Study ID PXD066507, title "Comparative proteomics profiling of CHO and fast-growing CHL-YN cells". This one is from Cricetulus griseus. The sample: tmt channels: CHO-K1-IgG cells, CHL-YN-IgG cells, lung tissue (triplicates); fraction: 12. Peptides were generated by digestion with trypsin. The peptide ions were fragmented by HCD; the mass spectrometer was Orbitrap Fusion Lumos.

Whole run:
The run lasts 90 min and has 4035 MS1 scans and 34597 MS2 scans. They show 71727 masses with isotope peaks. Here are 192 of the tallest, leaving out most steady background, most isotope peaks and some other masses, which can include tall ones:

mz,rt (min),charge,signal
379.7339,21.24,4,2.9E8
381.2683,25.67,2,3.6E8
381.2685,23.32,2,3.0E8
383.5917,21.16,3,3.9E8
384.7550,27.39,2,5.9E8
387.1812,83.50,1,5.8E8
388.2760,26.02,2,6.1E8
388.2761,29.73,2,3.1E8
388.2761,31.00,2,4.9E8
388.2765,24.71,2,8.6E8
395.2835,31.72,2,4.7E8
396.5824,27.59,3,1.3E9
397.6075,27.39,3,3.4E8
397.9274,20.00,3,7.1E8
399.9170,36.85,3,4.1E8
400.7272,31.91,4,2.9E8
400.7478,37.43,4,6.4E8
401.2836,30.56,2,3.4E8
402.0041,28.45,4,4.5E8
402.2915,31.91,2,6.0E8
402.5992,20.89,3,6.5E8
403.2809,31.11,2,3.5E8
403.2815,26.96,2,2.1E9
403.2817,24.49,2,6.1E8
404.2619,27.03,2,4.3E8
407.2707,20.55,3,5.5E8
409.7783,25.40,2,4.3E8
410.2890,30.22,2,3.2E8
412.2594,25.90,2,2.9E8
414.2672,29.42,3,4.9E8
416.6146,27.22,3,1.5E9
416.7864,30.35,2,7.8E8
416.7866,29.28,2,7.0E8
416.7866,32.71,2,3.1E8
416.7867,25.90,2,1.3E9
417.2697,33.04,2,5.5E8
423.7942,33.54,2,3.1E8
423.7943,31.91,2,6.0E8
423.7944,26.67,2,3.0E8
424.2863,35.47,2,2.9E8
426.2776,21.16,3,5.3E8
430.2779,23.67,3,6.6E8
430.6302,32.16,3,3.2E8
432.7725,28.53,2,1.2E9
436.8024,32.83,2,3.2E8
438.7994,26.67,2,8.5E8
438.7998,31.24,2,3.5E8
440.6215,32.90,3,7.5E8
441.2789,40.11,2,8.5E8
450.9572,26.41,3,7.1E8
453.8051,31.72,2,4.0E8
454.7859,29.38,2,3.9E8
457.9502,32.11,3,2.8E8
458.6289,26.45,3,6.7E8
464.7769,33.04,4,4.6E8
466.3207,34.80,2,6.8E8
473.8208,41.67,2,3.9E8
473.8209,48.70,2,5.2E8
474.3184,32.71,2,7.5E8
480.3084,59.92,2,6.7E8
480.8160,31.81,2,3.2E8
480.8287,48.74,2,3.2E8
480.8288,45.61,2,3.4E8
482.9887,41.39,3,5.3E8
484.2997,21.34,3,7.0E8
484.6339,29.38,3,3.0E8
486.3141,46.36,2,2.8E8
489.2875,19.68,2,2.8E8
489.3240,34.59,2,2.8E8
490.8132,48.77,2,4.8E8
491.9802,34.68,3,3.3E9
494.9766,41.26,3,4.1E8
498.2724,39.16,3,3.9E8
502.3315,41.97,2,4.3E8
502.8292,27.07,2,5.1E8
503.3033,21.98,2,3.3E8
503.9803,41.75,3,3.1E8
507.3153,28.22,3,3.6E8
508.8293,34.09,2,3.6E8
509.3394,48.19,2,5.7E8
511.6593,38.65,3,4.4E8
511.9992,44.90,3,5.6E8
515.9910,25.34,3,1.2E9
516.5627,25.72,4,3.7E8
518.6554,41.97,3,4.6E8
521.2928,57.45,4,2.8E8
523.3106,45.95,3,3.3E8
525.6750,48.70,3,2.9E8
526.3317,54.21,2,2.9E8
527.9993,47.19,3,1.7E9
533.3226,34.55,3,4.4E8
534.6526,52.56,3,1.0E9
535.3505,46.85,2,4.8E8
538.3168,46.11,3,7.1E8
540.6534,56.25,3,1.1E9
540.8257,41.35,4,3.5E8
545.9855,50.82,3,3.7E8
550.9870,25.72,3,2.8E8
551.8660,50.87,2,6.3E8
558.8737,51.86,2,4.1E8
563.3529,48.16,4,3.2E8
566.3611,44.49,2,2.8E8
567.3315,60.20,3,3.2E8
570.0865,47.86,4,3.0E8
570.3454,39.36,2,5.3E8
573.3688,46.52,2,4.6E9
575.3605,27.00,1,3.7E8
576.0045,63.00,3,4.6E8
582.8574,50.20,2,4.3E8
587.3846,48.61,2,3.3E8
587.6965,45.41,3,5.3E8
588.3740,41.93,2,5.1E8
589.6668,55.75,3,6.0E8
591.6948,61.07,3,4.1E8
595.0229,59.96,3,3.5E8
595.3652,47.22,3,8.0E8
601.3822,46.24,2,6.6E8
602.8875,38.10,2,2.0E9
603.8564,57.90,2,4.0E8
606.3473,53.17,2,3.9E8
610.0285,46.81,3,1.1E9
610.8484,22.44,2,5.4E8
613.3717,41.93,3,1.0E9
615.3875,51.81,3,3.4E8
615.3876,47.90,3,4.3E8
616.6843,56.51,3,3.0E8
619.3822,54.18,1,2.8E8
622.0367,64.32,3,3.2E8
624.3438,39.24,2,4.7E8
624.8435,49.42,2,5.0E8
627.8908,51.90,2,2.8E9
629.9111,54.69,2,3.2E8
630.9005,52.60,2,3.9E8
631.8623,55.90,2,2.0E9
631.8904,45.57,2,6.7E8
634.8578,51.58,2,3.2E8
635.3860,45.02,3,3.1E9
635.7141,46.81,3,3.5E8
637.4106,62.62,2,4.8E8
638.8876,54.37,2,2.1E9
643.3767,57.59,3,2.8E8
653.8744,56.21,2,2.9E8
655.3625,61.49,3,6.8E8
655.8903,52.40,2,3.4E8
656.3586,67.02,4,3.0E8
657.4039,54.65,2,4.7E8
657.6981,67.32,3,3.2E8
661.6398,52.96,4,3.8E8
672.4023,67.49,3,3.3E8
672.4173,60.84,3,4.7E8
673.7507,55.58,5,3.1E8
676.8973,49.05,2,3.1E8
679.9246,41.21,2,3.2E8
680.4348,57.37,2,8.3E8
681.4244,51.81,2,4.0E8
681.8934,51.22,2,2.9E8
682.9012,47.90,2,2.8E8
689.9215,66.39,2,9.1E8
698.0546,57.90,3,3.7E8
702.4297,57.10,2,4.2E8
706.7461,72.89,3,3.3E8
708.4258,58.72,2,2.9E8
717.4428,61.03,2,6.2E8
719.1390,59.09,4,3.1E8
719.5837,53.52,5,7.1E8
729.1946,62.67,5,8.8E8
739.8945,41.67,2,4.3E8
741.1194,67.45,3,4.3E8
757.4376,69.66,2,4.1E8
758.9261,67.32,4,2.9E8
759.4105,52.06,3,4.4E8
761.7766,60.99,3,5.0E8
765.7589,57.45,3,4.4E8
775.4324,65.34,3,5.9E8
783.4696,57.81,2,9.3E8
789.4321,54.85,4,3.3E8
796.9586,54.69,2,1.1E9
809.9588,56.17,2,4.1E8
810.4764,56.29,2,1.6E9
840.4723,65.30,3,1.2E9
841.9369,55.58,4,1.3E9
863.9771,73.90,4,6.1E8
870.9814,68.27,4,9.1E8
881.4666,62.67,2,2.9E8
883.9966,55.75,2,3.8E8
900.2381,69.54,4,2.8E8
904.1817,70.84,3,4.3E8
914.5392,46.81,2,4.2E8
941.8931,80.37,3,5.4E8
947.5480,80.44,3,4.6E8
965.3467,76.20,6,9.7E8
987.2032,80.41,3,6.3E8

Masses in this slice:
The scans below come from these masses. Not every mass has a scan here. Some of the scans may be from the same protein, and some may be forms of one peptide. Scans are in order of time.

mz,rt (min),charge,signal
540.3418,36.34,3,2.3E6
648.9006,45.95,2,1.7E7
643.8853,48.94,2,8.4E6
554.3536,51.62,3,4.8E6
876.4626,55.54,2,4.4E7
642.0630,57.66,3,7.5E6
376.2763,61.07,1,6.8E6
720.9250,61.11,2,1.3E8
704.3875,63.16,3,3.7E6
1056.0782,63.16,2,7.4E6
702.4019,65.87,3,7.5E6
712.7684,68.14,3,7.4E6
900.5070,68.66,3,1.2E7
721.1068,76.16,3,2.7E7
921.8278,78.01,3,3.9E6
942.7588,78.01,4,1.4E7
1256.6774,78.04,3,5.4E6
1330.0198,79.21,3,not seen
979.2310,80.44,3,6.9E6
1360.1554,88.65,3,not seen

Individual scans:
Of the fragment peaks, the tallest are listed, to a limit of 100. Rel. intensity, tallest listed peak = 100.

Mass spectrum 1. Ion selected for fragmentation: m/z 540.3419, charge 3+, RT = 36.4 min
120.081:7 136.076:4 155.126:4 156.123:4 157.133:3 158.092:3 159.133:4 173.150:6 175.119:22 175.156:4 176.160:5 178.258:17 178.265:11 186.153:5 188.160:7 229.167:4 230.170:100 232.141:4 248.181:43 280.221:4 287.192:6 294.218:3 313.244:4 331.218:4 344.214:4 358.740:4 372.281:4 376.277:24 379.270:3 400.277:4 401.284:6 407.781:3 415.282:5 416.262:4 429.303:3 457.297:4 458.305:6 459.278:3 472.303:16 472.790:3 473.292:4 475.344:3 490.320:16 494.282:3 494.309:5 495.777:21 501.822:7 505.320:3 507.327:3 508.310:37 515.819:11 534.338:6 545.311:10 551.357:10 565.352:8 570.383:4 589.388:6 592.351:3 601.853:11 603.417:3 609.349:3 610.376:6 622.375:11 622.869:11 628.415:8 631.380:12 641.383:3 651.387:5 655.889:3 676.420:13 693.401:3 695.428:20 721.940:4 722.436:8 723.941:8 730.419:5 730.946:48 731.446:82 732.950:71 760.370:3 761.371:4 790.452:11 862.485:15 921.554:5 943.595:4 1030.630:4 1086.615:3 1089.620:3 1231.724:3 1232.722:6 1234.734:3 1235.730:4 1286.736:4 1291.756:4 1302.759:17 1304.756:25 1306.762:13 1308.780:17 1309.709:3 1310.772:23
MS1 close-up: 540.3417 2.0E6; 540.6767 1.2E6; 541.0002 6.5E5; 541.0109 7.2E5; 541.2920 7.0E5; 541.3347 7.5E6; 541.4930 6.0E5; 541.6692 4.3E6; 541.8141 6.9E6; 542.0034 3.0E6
Ion assignments: 376.277 (y1 +K[+229.1629]); 490.320 (y2 +N); 589.388 (y3 +V); 676.420 (y4 +S); 862.485 (y6 +GE); 610.376 (y7(2+) +K[+229.1629]); 287.192 (b1 +[+229.1629]-G); 400.277 (b2 +L); 379.270 (b3(2+) +K[+229.1629]); 407.781 (b4(2+) +G); 943.595 (b5 +E); 472.303 (b5(2+)); 1030.630 (b6 +S); 515.819 (b6(2+)); 565.352 (b7(2+) +V); 622.375 (b8(2+) +N); 473.292 (y2-17); 372.281 (a2); 534.338 (prec-18(3+)); 230.170 (intact tag)
Match: [+229.1629]-GLK[+229.1629]GESVNK[+229.1629] - 99%
Protein: Aldehyde dehydrogenase (LOC100757658, A0A9J7GDZ1)

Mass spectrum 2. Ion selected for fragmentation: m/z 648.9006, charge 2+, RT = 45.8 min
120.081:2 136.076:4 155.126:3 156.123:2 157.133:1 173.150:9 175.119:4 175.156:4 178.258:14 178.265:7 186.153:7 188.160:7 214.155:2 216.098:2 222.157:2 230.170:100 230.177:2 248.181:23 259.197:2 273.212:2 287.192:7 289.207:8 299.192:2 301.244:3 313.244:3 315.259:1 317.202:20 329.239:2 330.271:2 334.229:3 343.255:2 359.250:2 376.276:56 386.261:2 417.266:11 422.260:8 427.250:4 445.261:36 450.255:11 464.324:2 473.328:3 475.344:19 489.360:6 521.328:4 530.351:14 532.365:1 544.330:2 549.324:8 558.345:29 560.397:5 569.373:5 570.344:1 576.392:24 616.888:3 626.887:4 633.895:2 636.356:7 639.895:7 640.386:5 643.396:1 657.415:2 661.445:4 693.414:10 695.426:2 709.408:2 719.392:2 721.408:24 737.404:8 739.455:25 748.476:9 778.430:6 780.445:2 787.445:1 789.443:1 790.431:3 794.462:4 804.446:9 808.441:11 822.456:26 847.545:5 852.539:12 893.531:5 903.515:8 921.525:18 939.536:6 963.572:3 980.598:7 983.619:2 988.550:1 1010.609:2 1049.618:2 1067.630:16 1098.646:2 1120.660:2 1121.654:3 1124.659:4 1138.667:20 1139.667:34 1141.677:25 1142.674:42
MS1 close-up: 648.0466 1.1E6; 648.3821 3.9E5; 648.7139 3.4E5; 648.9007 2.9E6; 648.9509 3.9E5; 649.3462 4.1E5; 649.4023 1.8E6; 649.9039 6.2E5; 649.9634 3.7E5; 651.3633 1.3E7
Ion assignments: 376.276 (y1 +K[+229.1629]); 489.360 (y2 +I); 560.397 (y3 +A); 661.445 (y4 +T); 748.476 (y5 +S); 847.545 (y6 +V); 1010.609 (y7 +Y); 287.192 (b1 +[+229.1629]-G); 450.255 (b2 +Y); 549.324 (b3 +V); 636.356 (b4 +S); 737.404 (b5 +T); 808.441 (b6 +A); 921.525 (b7 +I); 359.250 (y1-17); 719.392 (b5-18); 790.431 (b6-18); 903.515 (b7-18); 259.197 (a1); 422.260 (a2); 521.328 (a3); 709.408 (a5); 780.445 (a6); 893.531 (a7); 639.895 (prec-18(2+)); 640.386 (prec-17(2+)); 136.076 (Imm-Y); 230.170 (intact tag)
Match: [+229.1629]-GYVSTAIK[+229.1629] - 98%
Protein: Signal transducer and activator of transcription (Stat6, A0A061IQD6)
Probable second peptide in the scan: [+229.1629]-SQLYTVK[+229.1629] (2+, m/z 648.90): 445.261 (b2); 475.344 (y2); 558.345 (b3); 576.392 (y3); 721.408 (b4); 739.455 (y4); 822.456 (b5); 852.539 (y5); 980.598 (y6)

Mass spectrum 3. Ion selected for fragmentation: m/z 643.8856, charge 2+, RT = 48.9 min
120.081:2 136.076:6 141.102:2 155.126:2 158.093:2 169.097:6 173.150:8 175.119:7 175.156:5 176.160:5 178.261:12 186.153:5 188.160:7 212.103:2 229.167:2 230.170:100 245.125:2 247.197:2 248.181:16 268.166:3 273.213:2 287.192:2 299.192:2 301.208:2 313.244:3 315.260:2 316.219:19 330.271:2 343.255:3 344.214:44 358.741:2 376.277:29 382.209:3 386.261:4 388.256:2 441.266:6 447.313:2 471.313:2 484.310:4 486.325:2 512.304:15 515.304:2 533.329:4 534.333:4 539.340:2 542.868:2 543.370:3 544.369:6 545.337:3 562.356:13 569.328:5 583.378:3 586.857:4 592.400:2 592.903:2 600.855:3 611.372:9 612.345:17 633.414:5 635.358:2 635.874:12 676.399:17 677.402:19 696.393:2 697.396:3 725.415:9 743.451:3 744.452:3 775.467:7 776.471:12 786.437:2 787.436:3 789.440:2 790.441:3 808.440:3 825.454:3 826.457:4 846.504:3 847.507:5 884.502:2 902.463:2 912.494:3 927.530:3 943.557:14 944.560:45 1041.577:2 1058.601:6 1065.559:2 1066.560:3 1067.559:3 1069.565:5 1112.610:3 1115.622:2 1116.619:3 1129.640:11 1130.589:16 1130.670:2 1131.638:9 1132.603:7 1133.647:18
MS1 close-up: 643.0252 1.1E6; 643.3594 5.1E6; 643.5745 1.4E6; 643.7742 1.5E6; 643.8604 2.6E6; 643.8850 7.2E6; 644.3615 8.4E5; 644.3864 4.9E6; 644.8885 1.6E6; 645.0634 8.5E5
Ion assignments: 376.277 (y1 +K[+229.1629]); 562.356 (y2 +W); 676.399 (y3 +N); 775.467 (y4 +V); 846.504 (y5 +A); 943.557 (y6 +P); 344.214 (b1 +[+229.1629]-N); 441.266 (b2 +P); 512.304 (b3 +A); 611.372 (b4 +V); 725.415 (b5 +N); 316.219 (a1); 484.310 (a3); 583.378 (a4); 268.166 (internal PAV); 382.209 (internal PAVN); 230.170 (intact tag)
Match: [+229.1629]-NPAVNWK[+229.1629] - 99%
Protein: Exportin-2 (Cse1l, G3HES3)

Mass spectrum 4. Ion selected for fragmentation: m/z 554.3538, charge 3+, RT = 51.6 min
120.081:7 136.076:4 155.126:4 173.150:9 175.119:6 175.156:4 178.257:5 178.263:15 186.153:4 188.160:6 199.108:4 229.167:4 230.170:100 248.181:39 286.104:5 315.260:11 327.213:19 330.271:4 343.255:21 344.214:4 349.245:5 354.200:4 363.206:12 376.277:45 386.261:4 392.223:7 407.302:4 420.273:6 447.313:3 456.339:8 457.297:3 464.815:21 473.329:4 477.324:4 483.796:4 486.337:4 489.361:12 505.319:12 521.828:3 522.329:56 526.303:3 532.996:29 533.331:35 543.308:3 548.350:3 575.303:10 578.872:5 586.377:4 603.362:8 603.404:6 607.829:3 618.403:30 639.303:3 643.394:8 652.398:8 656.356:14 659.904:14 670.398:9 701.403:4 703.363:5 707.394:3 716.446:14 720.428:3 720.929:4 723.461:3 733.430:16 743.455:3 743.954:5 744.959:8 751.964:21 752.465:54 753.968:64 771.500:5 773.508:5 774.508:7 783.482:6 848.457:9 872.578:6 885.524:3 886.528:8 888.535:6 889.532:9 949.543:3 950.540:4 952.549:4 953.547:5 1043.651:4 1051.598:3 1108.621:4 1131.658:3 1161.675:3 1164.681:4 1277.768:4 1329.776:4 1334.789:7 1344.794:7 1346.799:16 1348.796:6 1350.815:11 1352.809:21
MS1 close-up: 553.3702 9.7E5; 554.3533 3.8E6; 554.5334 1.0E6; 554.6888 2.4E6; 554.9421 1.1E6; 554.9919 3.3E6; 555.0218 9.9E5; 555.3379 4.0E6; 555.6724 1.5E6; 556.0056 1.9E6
Ion assignments: 376.277 (y1 +K[+229.1629]); 505.319 (y2 +E); 618.403 (y3 +I); 733.430 (y4 +D); 848.457 (y5 +D); 603.362 (y6(2+) +K[+229.1629]); 659.904 (y7(2+) +I); 343.255 (b1 +[+229.1629]-L); 456.339 (b2 +I); 407.302 (b3(2+) +K[+229.1629]); 464.815 (b4(2+) +D); 1043.651 (b5 +D); 522.329 (b5(2+)); 578.872 (b6(2+) +I); 643.394 (b7(2+) +E); 315.260 (a1); 548.350 (prec-18(3+)); 586.377 (internal IK[+229.1629]D); 701.403 (internal IK[+229.1629]DD); 230.170 (intact tag)
Match: [+229.1629]-LIK[+229.1629]DDIEK[+229.1629] - 99%
Protein: Pyridoxal-dependent decarboxylase domain-containing protein 1 (H671_1g2072, A0A061IPF9)

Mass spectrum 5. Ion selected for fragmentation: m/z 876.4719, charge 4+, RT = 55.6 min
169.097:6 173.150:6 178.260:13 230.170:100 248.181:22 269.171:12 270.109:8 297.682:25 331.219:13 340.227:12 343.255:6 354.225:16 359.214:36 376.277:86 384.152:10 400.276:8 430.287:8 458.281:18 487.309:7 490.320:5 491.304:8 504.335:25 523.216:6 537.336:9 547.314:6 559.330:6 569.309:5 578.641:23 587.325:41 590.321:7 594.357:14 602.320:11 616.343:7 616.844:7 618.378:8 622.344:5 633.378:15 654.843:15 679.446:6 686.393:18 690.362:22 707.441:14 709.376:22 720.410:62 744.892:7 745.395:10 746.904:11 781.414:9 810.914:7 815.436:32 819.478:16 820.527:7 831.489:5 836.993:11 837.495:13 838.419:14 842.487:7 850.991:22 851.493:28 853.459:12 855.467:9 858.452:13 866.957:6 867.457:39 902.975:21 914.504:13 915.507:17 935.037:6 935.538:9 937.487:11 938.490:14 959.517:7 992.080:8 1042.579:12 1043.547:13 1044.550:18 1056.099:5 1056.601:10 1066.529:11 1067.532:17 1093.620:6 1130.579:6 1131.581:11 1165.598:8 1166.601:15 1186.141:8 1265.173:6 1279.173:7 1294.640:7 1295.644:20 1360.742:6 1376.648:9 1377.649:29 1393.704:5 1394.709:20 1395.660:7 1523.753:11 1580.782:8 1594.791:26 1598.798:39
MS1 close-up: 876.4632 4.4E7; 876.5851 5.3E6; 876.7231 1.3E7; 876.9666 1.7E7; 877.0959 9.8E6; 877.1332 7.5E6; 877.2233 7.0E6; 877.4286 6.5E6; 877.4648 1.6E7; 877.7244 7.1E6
Ion assignments: 376.277 (y1 +K[+229.1629]); 504.335 (y2 +Q); 633.378 (y3 +E); 720.410 (y4 +S); 819.478 (y5 +V); 343.255 (b1 +[+229.1629]-L); 400.276 (b2 +G); 537.336 (b3 +H); 269.171 (b3(2+)); 594.357 (b4 +G); 297.682 (b4(2+)); 707.441 (b5 +L); 354.225 (b5(2+)); 820.527 (b6 +L); 1093.620 (b9 +SGE); 547.314 (b9(2+)); 850.991 (b12(2+) +YSK[+229.1629]); 935.037 (b14(2+) +PA); 1056.099 (b16(2+) +LE); 487.309 (y2-17); 679.446 (a5); 230.170 (intact tag); 851.493 (b12(2+) 13C); 935.538 (b14(2+) 13C); 1056.601 (b16(2+) 13C)
Match: [+229.1629]-LGHGLLSGEYSK[+229.1629]PALESGDGEQVSEQK[+229.1629] - 99%
Protein: Ubiquitin carboxyl-terminal hydrolase (Usp5, A0A8C2QCW6)

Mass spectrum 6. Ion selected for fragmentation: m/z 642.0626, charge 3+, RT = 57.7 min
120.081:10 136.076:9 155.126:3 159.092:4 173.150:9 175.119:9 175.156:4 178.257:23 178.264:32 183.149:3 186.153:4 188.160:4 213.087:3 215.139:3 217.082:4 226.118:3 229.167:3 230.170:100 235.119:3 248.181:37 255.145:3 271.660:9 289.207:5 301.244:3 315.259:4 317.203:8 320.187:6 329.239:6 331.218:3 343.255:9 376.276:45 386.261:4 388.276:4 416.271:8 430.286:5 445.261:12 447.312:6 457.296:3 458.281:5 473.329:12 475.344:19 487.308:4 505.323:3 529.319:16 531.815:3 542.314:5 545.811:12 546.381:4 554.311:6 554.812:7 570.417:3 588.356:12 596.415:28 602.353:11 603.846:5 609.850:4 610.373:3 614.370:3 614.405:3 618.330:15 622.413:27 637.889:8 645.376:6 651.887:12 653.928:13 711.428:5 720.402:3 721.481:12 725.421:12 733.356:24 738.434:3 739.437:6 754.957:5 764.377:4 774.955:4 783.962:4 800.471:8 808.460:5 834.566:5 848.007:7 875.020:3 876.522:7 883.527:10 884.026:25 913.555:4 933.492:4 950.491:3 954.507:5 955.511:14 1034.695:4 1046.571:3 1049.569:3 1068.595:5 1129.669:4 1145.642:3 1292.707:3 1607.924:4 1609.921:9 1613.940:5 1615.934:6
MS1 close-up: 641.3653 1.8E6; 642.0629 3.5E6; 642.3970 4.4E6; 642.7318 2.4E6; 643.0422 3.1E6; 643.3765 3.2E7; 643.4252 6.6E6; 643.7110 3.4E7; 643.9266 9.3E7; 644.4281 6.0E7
Ion assignments: 376.276 (y1 +K[+229.1629]); 475.344 (y2 +V); 622.413 (y3 +F); 721.481 (y4 +V); 834.566 (y5 +L); 596.415 (y6(2+) +K[+229.1629]); 653.928 (y7(2+) +D); 754.957 (y9(2+) +SD); 317.203 (b1 +[+229.1629]-S); 416.271 (b2 +V); 618.330 (b4 +SD); 733.356 (b5 +D); 545.811 (b6(2+) +K[+229.1629]); 602.353 (b7(2+) +L); 651.887 (b8(2+) +V); 725.421 (b9(2+) +F); 774.955 (b10(2+) +V); 289.207 (a1); 388.276 (a2); 570.417 (internal K[+229.1629]LV); 120.081 (Imm-F); 230.170 (intact tag)
Match: [+229.1629]-SVSDDK[+229.1629]LVFVK[+229.1629] - 99%
Protein: Anoctamin (Ano6, A0A8C2QCZ7)

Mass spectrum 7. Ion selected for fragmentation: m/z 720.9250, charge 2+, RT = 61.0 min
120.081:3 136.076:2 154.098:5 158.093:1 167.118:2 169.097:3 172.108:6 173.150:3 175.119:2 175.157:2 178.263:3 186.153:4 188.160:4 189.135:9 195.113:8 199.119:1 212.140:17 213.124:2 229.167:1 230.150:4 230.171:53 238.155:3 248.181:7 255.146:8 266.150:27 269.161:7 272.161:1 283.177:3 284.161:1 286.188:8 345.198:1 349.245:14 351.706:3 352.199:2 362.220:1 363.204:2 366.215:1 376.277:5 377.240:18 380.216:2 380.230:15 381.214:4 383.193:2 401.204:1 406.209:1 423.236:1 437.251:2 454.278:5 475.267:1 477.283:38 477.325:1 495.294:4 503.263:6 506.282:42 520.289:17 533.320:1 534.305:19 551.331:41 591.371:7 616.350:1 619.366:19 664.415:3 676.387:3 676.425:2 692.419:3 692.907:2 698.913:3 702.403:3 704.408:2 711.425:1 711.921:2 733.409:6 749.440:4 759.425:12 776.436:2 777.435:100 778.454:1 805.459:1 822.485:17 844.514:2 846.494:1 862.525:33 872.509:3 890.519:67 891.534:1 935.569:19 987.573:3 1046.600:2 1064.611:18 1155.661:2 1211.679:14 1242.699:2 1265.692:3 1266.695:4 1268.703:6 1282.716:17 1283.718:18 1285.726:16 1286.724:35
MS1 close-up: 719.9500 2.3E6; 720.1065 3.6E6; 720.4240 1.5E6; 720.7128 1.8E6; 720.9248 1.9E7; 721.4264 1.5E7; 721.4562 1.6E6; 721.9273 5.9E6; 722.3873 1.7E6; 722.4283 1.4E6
Ion assignments: nothing assigned
Match: unknown

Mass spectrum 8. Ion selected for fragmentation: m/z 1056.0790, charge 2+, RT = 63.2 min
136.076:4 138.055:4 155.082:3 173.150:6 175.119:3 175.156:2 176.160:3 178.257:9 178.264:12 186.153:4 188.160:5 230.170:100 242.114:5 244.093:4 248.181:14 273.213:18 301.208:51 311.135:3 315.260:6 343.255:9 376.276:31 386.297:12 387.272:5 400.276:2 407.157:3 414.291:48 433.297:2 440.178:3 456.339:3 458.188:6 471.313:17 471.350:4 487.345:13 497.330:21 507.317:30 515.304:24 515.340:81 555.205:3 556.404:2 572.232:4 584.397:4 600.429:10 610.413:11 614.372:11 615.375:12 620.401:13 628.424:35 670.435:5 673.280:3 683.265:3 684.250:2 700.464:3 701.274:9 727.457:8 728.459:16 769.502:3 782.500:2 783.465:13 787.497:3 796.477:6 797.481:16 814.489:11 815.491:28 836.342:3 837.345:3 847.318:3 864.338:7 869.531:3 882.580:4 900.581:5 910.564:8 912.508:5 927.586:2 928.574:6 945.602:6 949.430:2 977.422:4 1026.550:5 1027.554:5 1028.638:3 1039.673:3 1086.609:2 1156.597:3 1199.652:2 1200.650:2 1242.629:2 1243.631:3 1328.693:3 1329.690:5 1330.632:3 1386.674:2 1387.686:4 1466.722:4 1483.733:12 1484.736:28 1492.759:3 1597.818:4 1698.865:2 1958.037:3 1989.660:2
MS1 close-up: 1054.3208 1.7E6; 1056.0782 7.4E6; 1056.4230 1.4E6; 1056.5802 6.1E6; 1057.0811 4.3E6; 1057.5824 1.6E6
Ion assignments: 376.276 (y1 +K[+229.1629]); 507.317 (y2 +M); 620.401 (y3 +I); 783.465 (y4 +Y); 912.508 (y5 +E); 1026.550 (y6 +N); 1242.629 (y8 +SE); 1386.674 (y10 +GS); 1483.733 (y11 +P); 301.208 (b1 +[+229.1629]-A); 414.291 (b2 +L); 515.340 (b3 +T); 628.424 (b4 +L); 782.500 (b6 +PG); 869.531 (b7 +S); 1199.652 (b10 +SEN); 1328.693 (b11 +E); 497.330 (b3-18); 610.413 (b4-18); 273.213 (a1); 386.297 (a2); 487.345 (a3); 600.429 (a4); 155.082 (internal PG); 242.114 (internal PGS); 244.093 (internal EN); 407.157 (internal NEY); 458.188 (internal PGSSE); 572.232 (internal PGSSEN); 136.076 (Imm-Y); 230.170 (intact tag); 1027.554 (y6 13C); 1200.650 (b10 13C); 1243.631 (y8 13C); 1329.690 (b11 13C)
Match: [+229.1629]-ALTLPGSSENEYIMK[+229.1629] - 99%
Protein: Exportin-2 (Cse1l, G3HES3)

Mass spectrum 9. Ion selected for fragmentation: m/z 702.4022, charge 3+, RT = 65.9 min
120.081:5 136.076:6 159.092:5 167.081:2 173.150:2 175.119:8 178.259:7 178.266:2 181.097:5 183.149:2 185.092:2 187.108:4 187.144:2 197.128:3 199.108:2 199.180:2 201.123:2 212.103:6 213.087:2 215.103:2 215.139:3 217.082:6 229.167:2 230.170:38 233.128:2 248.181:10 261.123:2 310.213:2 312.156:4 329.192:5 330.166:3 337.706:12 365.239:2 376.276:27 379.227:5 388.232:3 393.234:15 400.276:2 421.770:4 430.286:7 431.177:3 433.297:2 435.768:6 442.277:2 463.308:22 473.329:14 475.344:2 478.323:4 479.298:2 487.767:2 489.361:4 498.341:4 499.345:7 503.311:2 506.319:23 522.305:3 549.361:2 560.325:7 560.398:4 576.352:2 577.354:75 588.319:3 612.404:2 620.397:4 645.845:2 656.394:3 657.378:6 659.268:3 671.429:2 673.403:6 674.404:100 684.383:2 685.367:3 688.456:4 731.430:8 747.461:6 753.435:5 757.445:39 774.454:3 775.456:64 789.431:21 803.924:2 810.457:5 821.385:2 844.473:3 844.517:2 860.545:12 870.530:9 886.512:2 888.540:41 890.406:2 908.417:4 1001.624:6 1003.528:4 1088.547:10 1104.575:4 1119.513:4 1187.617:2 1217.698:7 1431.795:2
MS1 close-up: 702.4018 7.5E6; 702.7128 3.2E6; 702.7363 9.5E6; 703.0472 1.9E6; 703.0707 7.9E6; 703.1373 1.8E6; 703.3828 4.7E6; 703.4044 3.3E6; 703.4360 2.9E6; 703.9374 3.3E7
Ion assignments: 376.276 (y1 +K[+229.1629]); 463.308 (y2 +S); 337.706 (y4(2+) +PN); 789.431 (y5 +D); 1003.528 (y7 +DV); 1104.575 (y8 +T); 393.234 (b1 +[+229.1629]-Y); 506.319 (b2 +I); 577.354 (b3 +A); 674.404 (b4 +P); 775.456 (b5 +T); 888.540 (b6 +I); 1001.624 (b7 +L); 1217.698 (b9 +TD); 1431.795 (b11 +VD); 560.325 (y3-17); 657.378 (y4-17); 329.192 (y4-17(2+)); 656.394 (b4-18); 757.445 (b5-18); 870.530 (b6-18); 365.239 (a1); 478.323 (a2); 549.361 (a3); 747.461 (a5); 860.545 (a6); 181.097 (internal PT-18); 185.092 (internal DP-28); 187.108 (internal DV-28); 187.144 (internal TI-28); 197.128 (internal TI-18); 199.108 (internal PT); 212.103 (internal PN); 213.087 (internal DP); 215.103 (internal DV); 215.139 (internal TI); 217.082 (internal TD); 312.156 (internal VDP); 330.166 (internal LTD); 431.177 (internal TDVD); 136.076 (Imm-Y); 230.170 (intact tag)
Match: [+229.1629]-YIAPTILTDVDPNSK[+229.1629] - 99%
Protein: Aldehyde dehydrogenase (LOC100757658, A0A9J7GDZ1)
Probable second peptide in the scan: [+229.1629]-VTPPEGYDVVTVFPK[+229.1629] (3+, m/z 702.73): 430.286 (b2); 473.329 (y2); 620.397 (y3); 753.435 (b5); 810.457 (b6); 1088.547 (b8); 1187.617 (b9)

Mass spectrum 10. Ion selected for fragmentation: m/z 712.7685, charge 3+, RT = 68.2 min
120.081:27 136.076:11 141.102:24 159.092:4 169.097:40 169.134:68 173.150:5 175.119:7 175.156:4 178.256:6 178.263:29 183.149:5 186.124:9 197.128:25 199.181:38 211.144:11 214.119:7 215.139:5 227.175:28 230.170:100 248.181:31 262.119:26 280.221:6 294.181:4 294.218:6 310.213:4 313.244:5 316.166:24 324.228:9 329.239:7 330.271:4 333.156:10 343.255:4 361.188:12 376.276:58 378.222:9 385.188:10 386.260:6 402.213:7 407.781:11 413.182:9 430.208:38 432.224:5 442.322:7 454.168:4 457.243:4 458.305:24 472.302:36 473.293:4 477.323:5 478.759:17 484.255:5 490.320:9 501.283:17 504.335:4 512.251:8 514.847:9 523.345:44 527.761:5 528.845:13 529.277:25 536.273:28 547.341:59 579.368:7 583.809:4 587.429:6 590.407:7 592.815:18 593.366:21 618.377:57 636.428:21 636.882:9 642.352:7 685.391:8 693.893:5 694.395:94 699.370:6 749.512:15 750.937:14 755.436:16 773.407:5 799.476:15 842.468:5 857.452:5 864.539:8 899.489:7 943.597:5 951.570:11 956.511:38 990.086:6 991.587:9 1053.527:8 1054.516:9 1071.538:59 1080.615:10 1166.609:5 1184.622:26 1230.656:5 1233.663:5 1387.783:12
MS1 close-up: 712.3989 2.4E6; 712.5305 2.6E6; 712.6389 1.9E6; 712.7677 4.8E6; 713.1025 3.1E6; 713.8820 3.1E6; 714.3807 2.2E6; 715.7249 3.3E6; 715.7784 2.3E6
Ion assignments: 376.276 (y1 +K[+229.1629]); 523.345 (y2 +F); 636.428 (y3 +I); 749.512 (y4 +L); 864.539 (y5 +D); 951.570 (y6 +S); 1080.615 (y7 +E); 587.429 (b1 +[+229.1629]-K[+229.1629]); 294.218 (b1(2+)); 407.781 (b3(2+) +LN); 943.597 (b4 +E); 472.302 (b4(2+)); 528.845 (b5(2+) +L); 593.366 (b6(2+) +E); 636.882 (b7(2+) +S); 1387.783 (b8 +D); 694.395 (b8(2+)); 750.937 (b9(2+) +L); 685.391 (b8-18(2+)); 120.081 (Imm-F); 230.170 (intact tag)
Match: [+229.1629]-K[+229.1629]LNELESDLIFK[+229.1629] - 99%
Protein: Pyridoxal-dependent decarboxylase domain-containing protein 1 (H671_1g2072, A0A061IPF9)

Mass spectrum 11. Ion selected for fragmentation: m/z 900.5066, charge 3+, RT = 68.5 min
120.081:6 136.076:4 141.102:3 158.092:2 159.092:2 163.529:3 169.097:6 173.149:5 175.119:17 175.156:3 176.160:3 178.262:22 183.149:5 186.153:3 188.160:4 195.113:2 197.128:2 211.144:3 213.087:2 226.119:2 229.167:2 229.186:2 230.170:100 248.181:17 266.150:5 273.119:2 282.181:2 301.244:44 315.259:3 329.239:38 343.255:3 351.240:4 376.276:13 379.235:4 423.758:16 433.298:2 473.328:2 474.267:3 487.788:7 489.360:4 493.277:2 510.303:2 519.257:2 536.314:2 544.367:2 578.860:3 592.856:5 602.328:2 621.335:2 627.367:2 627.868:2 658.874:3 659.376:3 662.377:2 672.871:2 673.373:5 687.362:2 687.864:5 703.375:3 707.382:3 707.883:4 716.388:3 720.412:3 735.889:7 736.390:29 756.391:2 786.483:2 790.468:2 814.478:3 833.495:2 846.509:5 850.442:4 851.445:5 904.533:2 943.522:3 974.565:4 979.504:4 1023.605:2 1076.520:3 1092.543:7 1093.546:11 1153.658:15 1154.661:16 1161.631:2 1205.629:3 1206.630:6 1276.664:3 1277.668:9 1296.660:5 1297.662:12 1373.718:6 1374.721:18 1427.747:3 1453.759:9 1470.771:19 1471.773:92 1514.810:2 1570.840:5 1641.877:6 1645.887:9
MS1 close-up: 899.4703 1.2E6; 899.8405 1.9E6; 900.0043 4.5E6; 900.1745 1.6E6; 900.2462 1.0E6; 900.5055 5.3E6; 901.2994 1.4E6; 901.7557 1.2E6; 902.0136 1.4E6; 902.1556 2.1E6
Ion assignments: 175.119 (y1 +R); 474.267 (y4 +AVE); 814.478 (y7 +NIL); 943.522 (y8 +E); 1153.658 (y10 +PI); 846.509 (b4); 423.758 (b4(2+)); 974.565 (b5 +Q); 487.788 (b5(2+)); 536.314 (b6(2+) +P); 592.856 (b7(2+) +L); 672.871 (b8(2+) +C[+57.0215]); 716.388 (b9(2+) +S); 158.092 (y1-17); 707.382 (b9-18(2+)); 230.170 (intact tag); 673.373 (b8(2+) 13C); 707.883 (b9-18(2+) 13C); 1154.661 (y10 13C)
Match: [+229.1629]-SK[+229.1629]GDQPLC[+57.0215]SIPIENILAVER isolated at M+2 - 90%
Protein: Ras GTPase-activating protein 3 (Rasa3, A0A9J7KE13)

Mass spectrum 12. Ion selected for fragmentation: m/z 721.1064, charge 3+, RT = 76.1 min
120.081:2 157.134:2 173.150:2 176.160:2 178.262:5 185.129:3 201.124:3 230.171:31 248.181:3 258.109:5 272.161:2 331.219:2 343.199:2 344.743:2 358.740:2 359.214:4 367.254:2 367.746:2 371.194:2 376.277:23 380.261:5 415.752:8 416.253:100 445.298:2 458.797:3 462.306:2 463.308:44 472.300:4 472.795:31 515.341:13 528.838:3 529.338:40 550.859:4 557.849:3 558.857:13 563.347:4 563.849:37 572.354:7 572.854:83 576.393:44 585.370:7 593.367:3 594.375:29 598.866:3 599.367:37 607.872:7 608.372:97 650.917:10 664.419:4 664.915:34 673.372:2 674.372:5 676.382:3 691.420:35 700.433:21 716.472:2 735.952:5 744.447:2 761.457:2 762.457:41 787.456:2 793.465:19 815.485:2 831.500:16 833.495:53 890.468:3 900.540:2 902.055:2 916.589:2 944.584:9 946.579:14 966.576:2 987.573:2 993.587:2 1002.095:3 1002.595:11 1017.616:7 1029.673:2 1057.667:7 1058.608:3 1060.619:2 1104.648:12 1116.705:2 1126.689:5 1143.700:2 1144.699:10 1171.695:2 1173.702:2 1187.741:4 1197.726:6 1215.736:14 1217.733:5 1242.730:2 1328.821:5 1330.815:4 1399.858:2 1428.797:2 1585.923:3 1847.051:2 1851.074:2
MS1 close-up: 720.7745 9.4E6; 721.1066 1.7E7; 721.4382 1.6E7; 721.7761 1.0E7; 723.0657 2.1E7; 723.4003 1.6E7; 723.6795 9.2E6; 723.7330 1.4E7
Ion assignments: 376.277 (y1 +K[+229.1629]); 463.308 (y2 +S); 576.393 (y3 +L); 691.420 (y4 +D); 762.457 (y5 +A); 833.495 (y6 +A); 946.579 (y7 +I); 1017.616 (y8 +A); 1104.648 (y9 +S); 1217.733 (y10 +L); 1330.815 (y11 +I); 902.055 (y13(2+) +K[+229.1629]D); 359.214 (b1 +[+229.1629]-E); 716.472 (b2 +K[+229.1629]); 358.740 (b2(2+)); 831.500 (b3 +D); 416.253 (b3(2+)); 944.584 (b4 +I); 472.795 (b4(2+)); 1057.667 (b5 +L); 529.338 (b5(2+)); 1144.699 (b6 +S); 572.854 (b6(2+)); 1215.736 (b7 +A); 608.372 (b7(2+)); 1328.821 (b8 +I); 664.915 (b8(2+)); 1399.858 (b9 +A); 700.433 (b9(2+)); 735.952 (b10(2+) +A); 1585.923 (b11 +D); 793.465 (b11(2+)); 445.298 (y2-18); 744.447 (y5-18); 815.485 (y6-18); 1126.689 (b6-18); 563.849 (b6-18(2+)); 1197.726 (b7-18); 599.367 (b7-18(2+)); 331.219 (a1); 916.589 (a4); 1029.673 (a5); 1116.705 (a6); 1187.741 (a7); 157.134 (internal AI-28); 185.129 (internal AI); 201.124 (internal LS); 258.109 (internal AAD); 272.161 (internal LSA); 343.199 (internal SAIA); 371.194 (internal IAAD); 230.171 (intact tag)
Match: [+229.1629]-EK[+229.1629]DILSAIAADLSK[+229.1629] - 99%
Protein: Aldehyde dehydrogenase (LOC100757658, A0A9J7GDZ1)

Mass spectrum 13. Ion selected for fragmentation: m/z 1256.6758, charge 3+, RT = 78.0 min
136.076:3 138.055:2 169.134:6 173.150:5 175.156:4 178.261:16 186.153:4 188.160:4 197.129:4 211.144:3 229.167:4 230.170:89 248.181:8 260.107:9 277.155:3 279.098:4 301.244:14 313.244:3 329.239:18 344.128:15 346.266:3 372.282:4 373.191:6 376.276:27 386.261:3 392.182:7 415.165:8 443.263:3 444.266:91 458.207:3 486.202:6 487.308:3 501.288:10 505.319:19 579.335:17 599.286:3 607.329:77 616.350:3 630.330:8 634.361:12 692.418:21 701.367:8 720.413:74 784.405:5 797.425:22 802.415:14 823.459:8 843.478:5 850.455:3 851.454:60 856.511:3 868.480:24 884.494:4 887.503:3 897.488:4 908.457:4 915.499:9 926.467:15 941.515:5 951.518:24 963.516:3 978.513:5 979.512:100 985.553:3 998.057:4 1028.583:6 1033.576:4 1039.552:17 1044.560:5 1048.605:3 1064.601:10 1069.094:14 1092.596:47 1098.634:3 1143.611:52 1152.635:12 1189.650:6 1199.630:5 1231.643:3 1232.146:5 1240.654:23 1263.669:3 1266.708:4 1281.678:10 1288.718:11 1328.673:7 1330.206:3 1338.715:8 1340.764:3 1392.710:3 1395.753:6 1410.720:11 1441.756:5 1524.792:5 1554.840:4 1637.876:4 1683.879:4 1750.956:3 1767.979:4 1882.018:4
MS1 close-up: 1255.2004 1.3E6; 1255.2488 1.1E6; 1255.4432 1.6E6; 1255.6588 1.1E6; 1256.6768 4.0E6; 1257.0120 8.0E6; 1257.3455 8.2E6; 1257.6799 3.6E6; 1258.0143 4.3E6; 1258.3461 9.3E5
Ion assignments: 376.276 (y1 +K[+229.1629]); 505.319 (y2 +E); 634.361 (y3 +E); 797.425 (y4 +Y); 926.467 (y5 +E); 1039.552 (y6 +L); 1152.635 (y7 +L); 1281.678 (y8 +E); 1410.720 (y9 +E); 1767.979 (y10 +K[+229.1629]); 884.494 (y10(2+)); 1882.018 (y11 +N); 941.515 (y11(2+)); 998.057 (y12(2+) +L); 1033.576 (y13(2+) +A); 1069.094 (y14(2+) +A); 1240.654 (y17(2+) +PMD); 1338.715 (y19(2+) +PV); 329.239 (b1 +[+229.1629]-V); 444.266 (b2 +D); 607.329 (b3 +Y); 720.413 (b4 +I); 851.454 (b5 +M); 979.512 (b6 +Q); 1092.596 (b7 +L); 1189.650 (b8 +P); 1288.718 (b9 +V); 487.308 (y2-18); 616.350 (y3-18); 908.457 (y5-18); 1263.669 (y8-18); 1392.710 (y9-18); 1750.956 (y10-17); 1231.643 (y17-18(2+)); 1232.146 (y17-17(2+)); 1330.206 (y19-17(2+)); 301.244 (a1); 579.335 (a3); 692.418 (a4); 823.459 (a5); 951.518 (a6); 1064.601 (a7); 169.134 (internal PV-28); 197.129 (internal PV); 211.144 (internal LP); 260.107 (internal MQ); 277.155 (internal YI); 279.098 (internal DY); 344.128 (internal PMD); 373.191 (internal IMQ); 392.182 (internal DYI); 415.165 (internal PMDA); 486.202 (internal PMDAA); 599.286 (internal PMDAAL); 136.076 (Imm-Y); 230.170 (intact tag)
Match: [+229.1629]-VDYIMQLPVPMDAALNK[+229.1629]EELLEYEEK[+229.1629] - 99%
Protein: Ubiquitin carboxyl-terminal hydrolase (Usp5, A0A8C2QCW6)

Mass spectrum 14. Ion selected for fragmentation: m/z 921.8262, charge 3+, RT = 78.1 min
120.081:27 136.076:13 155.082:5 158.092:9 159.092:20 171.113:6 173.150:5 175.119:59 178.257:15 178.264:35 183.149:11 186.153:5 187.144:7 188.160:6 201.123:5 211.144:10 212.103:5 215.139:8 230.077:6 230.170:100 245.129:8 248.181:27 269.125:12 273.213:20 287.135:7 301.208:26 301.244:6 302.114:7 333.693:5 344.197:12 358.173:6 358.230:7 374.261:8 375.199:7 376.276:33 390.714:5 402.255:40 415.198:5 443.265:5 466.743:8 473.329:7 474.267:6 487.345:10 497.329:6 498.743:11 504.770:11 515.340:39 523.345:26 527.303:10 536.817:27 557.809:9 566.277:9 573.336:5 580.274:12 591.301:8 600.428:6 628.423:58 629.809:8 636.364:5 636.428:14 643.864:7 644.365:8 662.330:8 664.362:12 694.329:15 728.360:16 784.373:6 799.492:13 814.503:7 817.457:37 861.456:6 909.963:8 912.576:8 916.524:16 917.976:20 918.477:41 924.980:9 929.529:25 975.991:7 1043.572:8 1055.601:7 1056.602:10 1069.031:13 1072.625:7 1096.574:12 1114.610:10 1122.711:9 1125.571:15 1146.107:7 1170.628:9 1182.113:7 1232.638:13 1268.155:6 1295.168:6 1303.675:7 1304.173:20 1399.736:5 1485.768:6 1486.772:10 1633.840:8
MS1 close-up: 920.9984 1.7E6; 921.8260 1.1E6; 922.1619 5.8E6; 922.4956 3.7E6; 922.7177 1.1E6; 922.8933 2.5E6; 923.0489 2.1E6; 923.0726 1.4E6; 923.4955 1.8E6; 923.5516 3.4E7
Ion assignments: 175.119 (y1 +R); 375.199 (y3 +AE); 474.267 (y4 +V); 573.336 (y5 +V); 817.457 (y7 +PF); 916.524 (y8 +V); 1072.625 (y9 +R); 536.817 (y9(2+)); 643.864 (y11(2+) +VD); 917.976 (y16(2+)); 301.208 (b1 +[+229.1629]-A); 402.255 (b2 +T); 515.340 (b3 +I); 628.423 (b4 +L); 814.503 (b5 +W); 929.529 (b6 +D); 1043.572 (b7 +N); 1114.610 (b8 +A); 158.092 (y1-17); 287.135 (y2-17); 358.173 (y3-17); 1055.601 (y9-17); 1170.628 (y10-17); 1485.768 (y13-17); 497.329 (b3-18); 273.213 (a1); 374.261 (a2); 487.345 (a3); 600.428 (a4); 344.197 (internal VPF); 415.198 (internal LWD); 443.265 (internal VPFV); 120.081 (Imm-F); 159.092 (Imm-W); 230.170 (intact tag); 644.365 (y11(2+) 13C); 918.477 (y16(2+) 13C); 1486.772 (y13-17 13C)
Match: [+229.1629]-ATILWDNAFSEVDRVPFVVAER - 99%
Protein: Signal transducer and activator of transcription (Stat6, A0A061IQD6)

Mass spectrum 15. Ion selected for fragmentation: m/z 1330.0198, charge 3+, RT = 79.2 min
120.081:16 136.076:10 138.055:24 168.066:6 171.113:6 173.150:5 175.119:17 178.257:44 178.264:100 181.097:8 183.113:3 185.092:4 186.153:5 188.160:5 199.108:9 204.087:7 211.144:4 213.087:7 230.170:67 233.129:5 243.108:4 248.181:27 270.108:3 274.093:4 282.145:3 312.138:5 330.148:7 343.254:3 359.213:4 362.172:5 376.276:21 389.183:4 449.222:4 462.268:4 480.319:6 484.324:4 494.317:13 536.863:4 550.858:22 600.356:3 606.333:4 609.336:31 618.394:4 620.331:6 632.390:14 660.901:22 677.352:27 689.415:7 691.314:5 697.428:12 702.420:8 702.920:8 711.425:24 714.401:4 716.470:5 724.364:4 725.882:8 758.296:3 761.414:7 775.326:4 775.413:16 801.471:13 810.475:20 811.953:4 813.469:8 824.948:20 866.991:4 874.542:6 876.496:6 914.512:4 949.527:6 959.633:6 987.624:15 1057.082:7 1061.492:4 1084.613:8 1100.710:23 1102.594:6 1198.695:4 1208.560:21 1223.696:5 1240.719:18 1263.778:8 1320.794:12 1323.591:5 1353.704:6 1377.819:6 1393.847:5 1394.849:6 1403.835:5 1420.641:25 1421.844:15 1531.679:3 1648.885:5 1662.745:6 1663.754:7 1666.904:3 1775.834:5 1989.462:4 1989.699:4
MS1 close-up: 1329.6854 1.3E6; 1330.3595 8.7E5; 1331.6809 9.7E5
Ion assignments: 175.119 (y1 +R); 462.268 (y4 +SSI); 609.336 (y5 +F); 724.364 (y6 +D); 1061.492 (y9 +SSY); 1208.560 (y10 +F); 1323.591 (y11 +D); 1420.641 (y12 +P); 1662.745 (y14 +NQ); 1775.834 (y15 +L); 359.213 (b1 +[+229.1629]-E); 716.470 (b2 +K[+229.1629]); 874.542 (b4 +GT); 987.624 (b5 +L); 494.317 (b5(2+)); 1100.710 (b6 +L); 550.858 (b6(2+)); 1263.778 (b7 +Y); 632.390 (b7(2+)); 1320.794 (b8 +G); 660.901 (b8(2+)); 1421.844 (b9 +T); 711.425 (b9(2+)); 810.475 (b11(2+) +PT); 949.527 (b13(2+) +MF); 1531.679 (y13-17); 1403.835 (b9-18); 702.420 (b9-18(2+)); 801.471 (b11-18(2+)); 866.991 (b12-18(2+)); 959.633 (a5); 1393.847 (a9); 312.138 (internal PTM-18); 330.148 (internal PTM); 362.172 (internal FVD); 691.314 (internal PTMFVD); 120.081 (Imm-F); 136.076 (Imm-Y); 230.170 (intact tag); 702.920 (b9-18(2+) 13C); 1394.849 (a9 13C); 1663.754 (y14 13C)
Match: [+229.1629]-EK[+229.1629]GTLLYGTPTMFVDVLNQPDFSSYDFSSIR isolated at M+2 - 99%
Protein: Medium-chain acyl-CoA ligase ACSF2, mitochondrial (Acsf2, G3HBE7)

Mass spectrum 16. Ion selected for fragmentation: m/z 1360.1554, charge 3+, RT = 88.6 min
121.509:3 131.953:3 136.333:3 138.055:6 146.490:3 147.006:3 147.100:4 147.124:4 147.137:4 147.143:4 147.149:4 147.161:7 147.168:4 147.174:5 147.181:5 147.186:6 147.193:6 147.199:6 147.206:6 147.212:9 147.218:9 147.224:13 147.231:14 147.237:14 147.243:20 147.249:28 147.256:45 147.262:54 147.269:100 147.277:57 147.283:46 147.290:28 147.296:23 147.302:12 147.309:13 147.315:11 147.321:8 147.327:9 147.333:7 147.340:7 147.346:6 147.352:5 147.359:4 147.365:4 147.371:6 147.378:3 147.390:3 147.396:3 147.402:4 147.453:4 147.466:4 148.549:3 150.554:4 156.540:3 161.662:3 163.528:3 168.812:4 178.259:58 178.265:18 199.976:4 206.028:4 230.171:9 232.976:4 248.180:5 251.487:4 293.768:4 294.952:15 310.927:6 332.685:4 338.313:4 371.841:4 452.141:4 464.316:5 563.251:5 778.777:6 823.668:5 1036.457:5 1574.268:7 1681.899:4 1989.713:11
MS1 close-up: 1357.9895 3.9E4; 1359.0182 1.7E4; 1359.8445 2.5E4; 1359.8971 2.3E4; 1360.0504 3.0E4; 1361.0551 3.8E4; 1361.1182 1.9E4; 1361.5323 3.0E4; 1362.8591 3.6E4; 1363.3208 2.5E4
Ion assignments: nothing assigned
Match: unidentified

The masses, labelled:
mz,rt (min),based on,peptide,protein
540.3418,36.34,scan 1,[+229.1629]-GLK[+229.1629]GESVNK[+229.1629],Aldehyde dehydrogenase (A0A9J7GDZ1)
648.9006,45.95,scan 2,[+229.1629]-GYVSTAIK[+229.1629],Stat6
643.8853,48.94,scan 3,[+229.1629]-NPAVNWK[+229.1629],Cse1l
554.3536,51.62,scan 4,[+229.1629]-LIK[+229.1629]DDIEK[+229.1629],Pyridoxal-dependent decarboxylase domain-containing protein 1 (A0A061IPF9)
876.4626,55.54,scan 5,[+229.1629]-LGHGLLSGEYSK[+229.1629]PALESGDGEQVSEQK[+229.1629],Usp5
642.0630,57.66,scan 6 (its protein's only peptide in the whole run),[+229.1629]-SVSDDK[+229.1629]LVFVK[+229.1629],Ano6 (rests on one peptide)
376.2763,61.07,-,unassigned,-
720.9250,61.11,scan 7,unassigned,-
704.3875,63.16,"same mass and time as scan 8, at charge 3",[+229.1629]-ALTLPGSSENEYIMK[+229.1629],Cse1l
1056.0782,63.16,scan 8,[+229.1629]-ALTLPGSSENEYIMK[+229.1629],Cse1l
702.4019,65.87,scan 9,[+229.1629]-YIAPTILTDVDPNSK[+229.1629],Aldehyde dehydrogenase (A0A9J7GDZ1)
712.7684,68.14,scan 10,[+229.1629]-K[+229.1629]LNELESDLIFK[+229.1629],Pyridoxal-dependent decarboxylase domain-containing protein 1 (A0A061IPF9)
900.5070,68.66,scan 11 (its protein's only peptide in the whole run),[+229.1629]-SK[+229.1629]GDQPLC[+57.0215]SIPIENILAVER isolated at M+2,Rasa3 (rests on one peptide)
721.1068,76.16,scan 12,[+229.1629]-EK[+229.1629]DILSAIAADLSK[+229.1629],Aldehyde dehydrogenase (A0A9J7GDZ1)
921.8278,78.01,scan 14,[+229.1629]-ATILWDNAFSEVDRVPFVVAER,Stat6
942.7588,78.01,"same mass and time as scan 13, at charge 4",[+229.1629]-VDYIMQLPVPMDAALNK[+229.1629]EELLEYEEK[+229.1629],Usp5
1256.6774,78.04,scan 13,[+229.1629]-VDYIMQLPVPMDAALNK[+229.1629]EELLEYEEK[+229.1629],Usp5
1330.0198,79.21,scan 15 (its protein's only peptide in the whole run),[+229.1629]-EK[+229.1629]GTLLYGTPTMFVDVLNQPDFSSYDFSSIR isolated at M+2,Acsf2 (rests on one peptide)
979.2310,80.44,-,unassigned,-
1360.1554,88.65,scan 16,unassigned,-

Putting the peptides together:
- Scans 1, 9 and 12: 3 peptides of Aldehyde dehydrogenase (LOC100757658, A0A9J7GDZ1). These scans cover residues 38-51, 312-326 and 429-437 of its 508 residues.
- Scans 2 and 14: 2 peptides of Signal transducer and activator of transcription (Stat6, A0A061IQD6). These scans cover residues 424-445 and 640-647 of its 853 residues.
- Scans 3 and 8: 2 peptides of Exportin-2 (Cse1l, G3HES3). These scans cover residues 419-425 and 560-574 of its 971 residues.
- Scans 4 and 10: 2 peptides of Pyridoxal-dependent decarboxylase domain-containing protein 1 (H671_1g2072, A0A061IPF9). These scans cover residues 224-231 and 551-562 of its 805 residues.
- Scans 5 and 13: 2 peptides of Ubiquitin carboxyl-terminal hydrolase (Usp5, A0A8C2QCW6). These scans cover residues 380-406 and 483-508 of its 858 residues.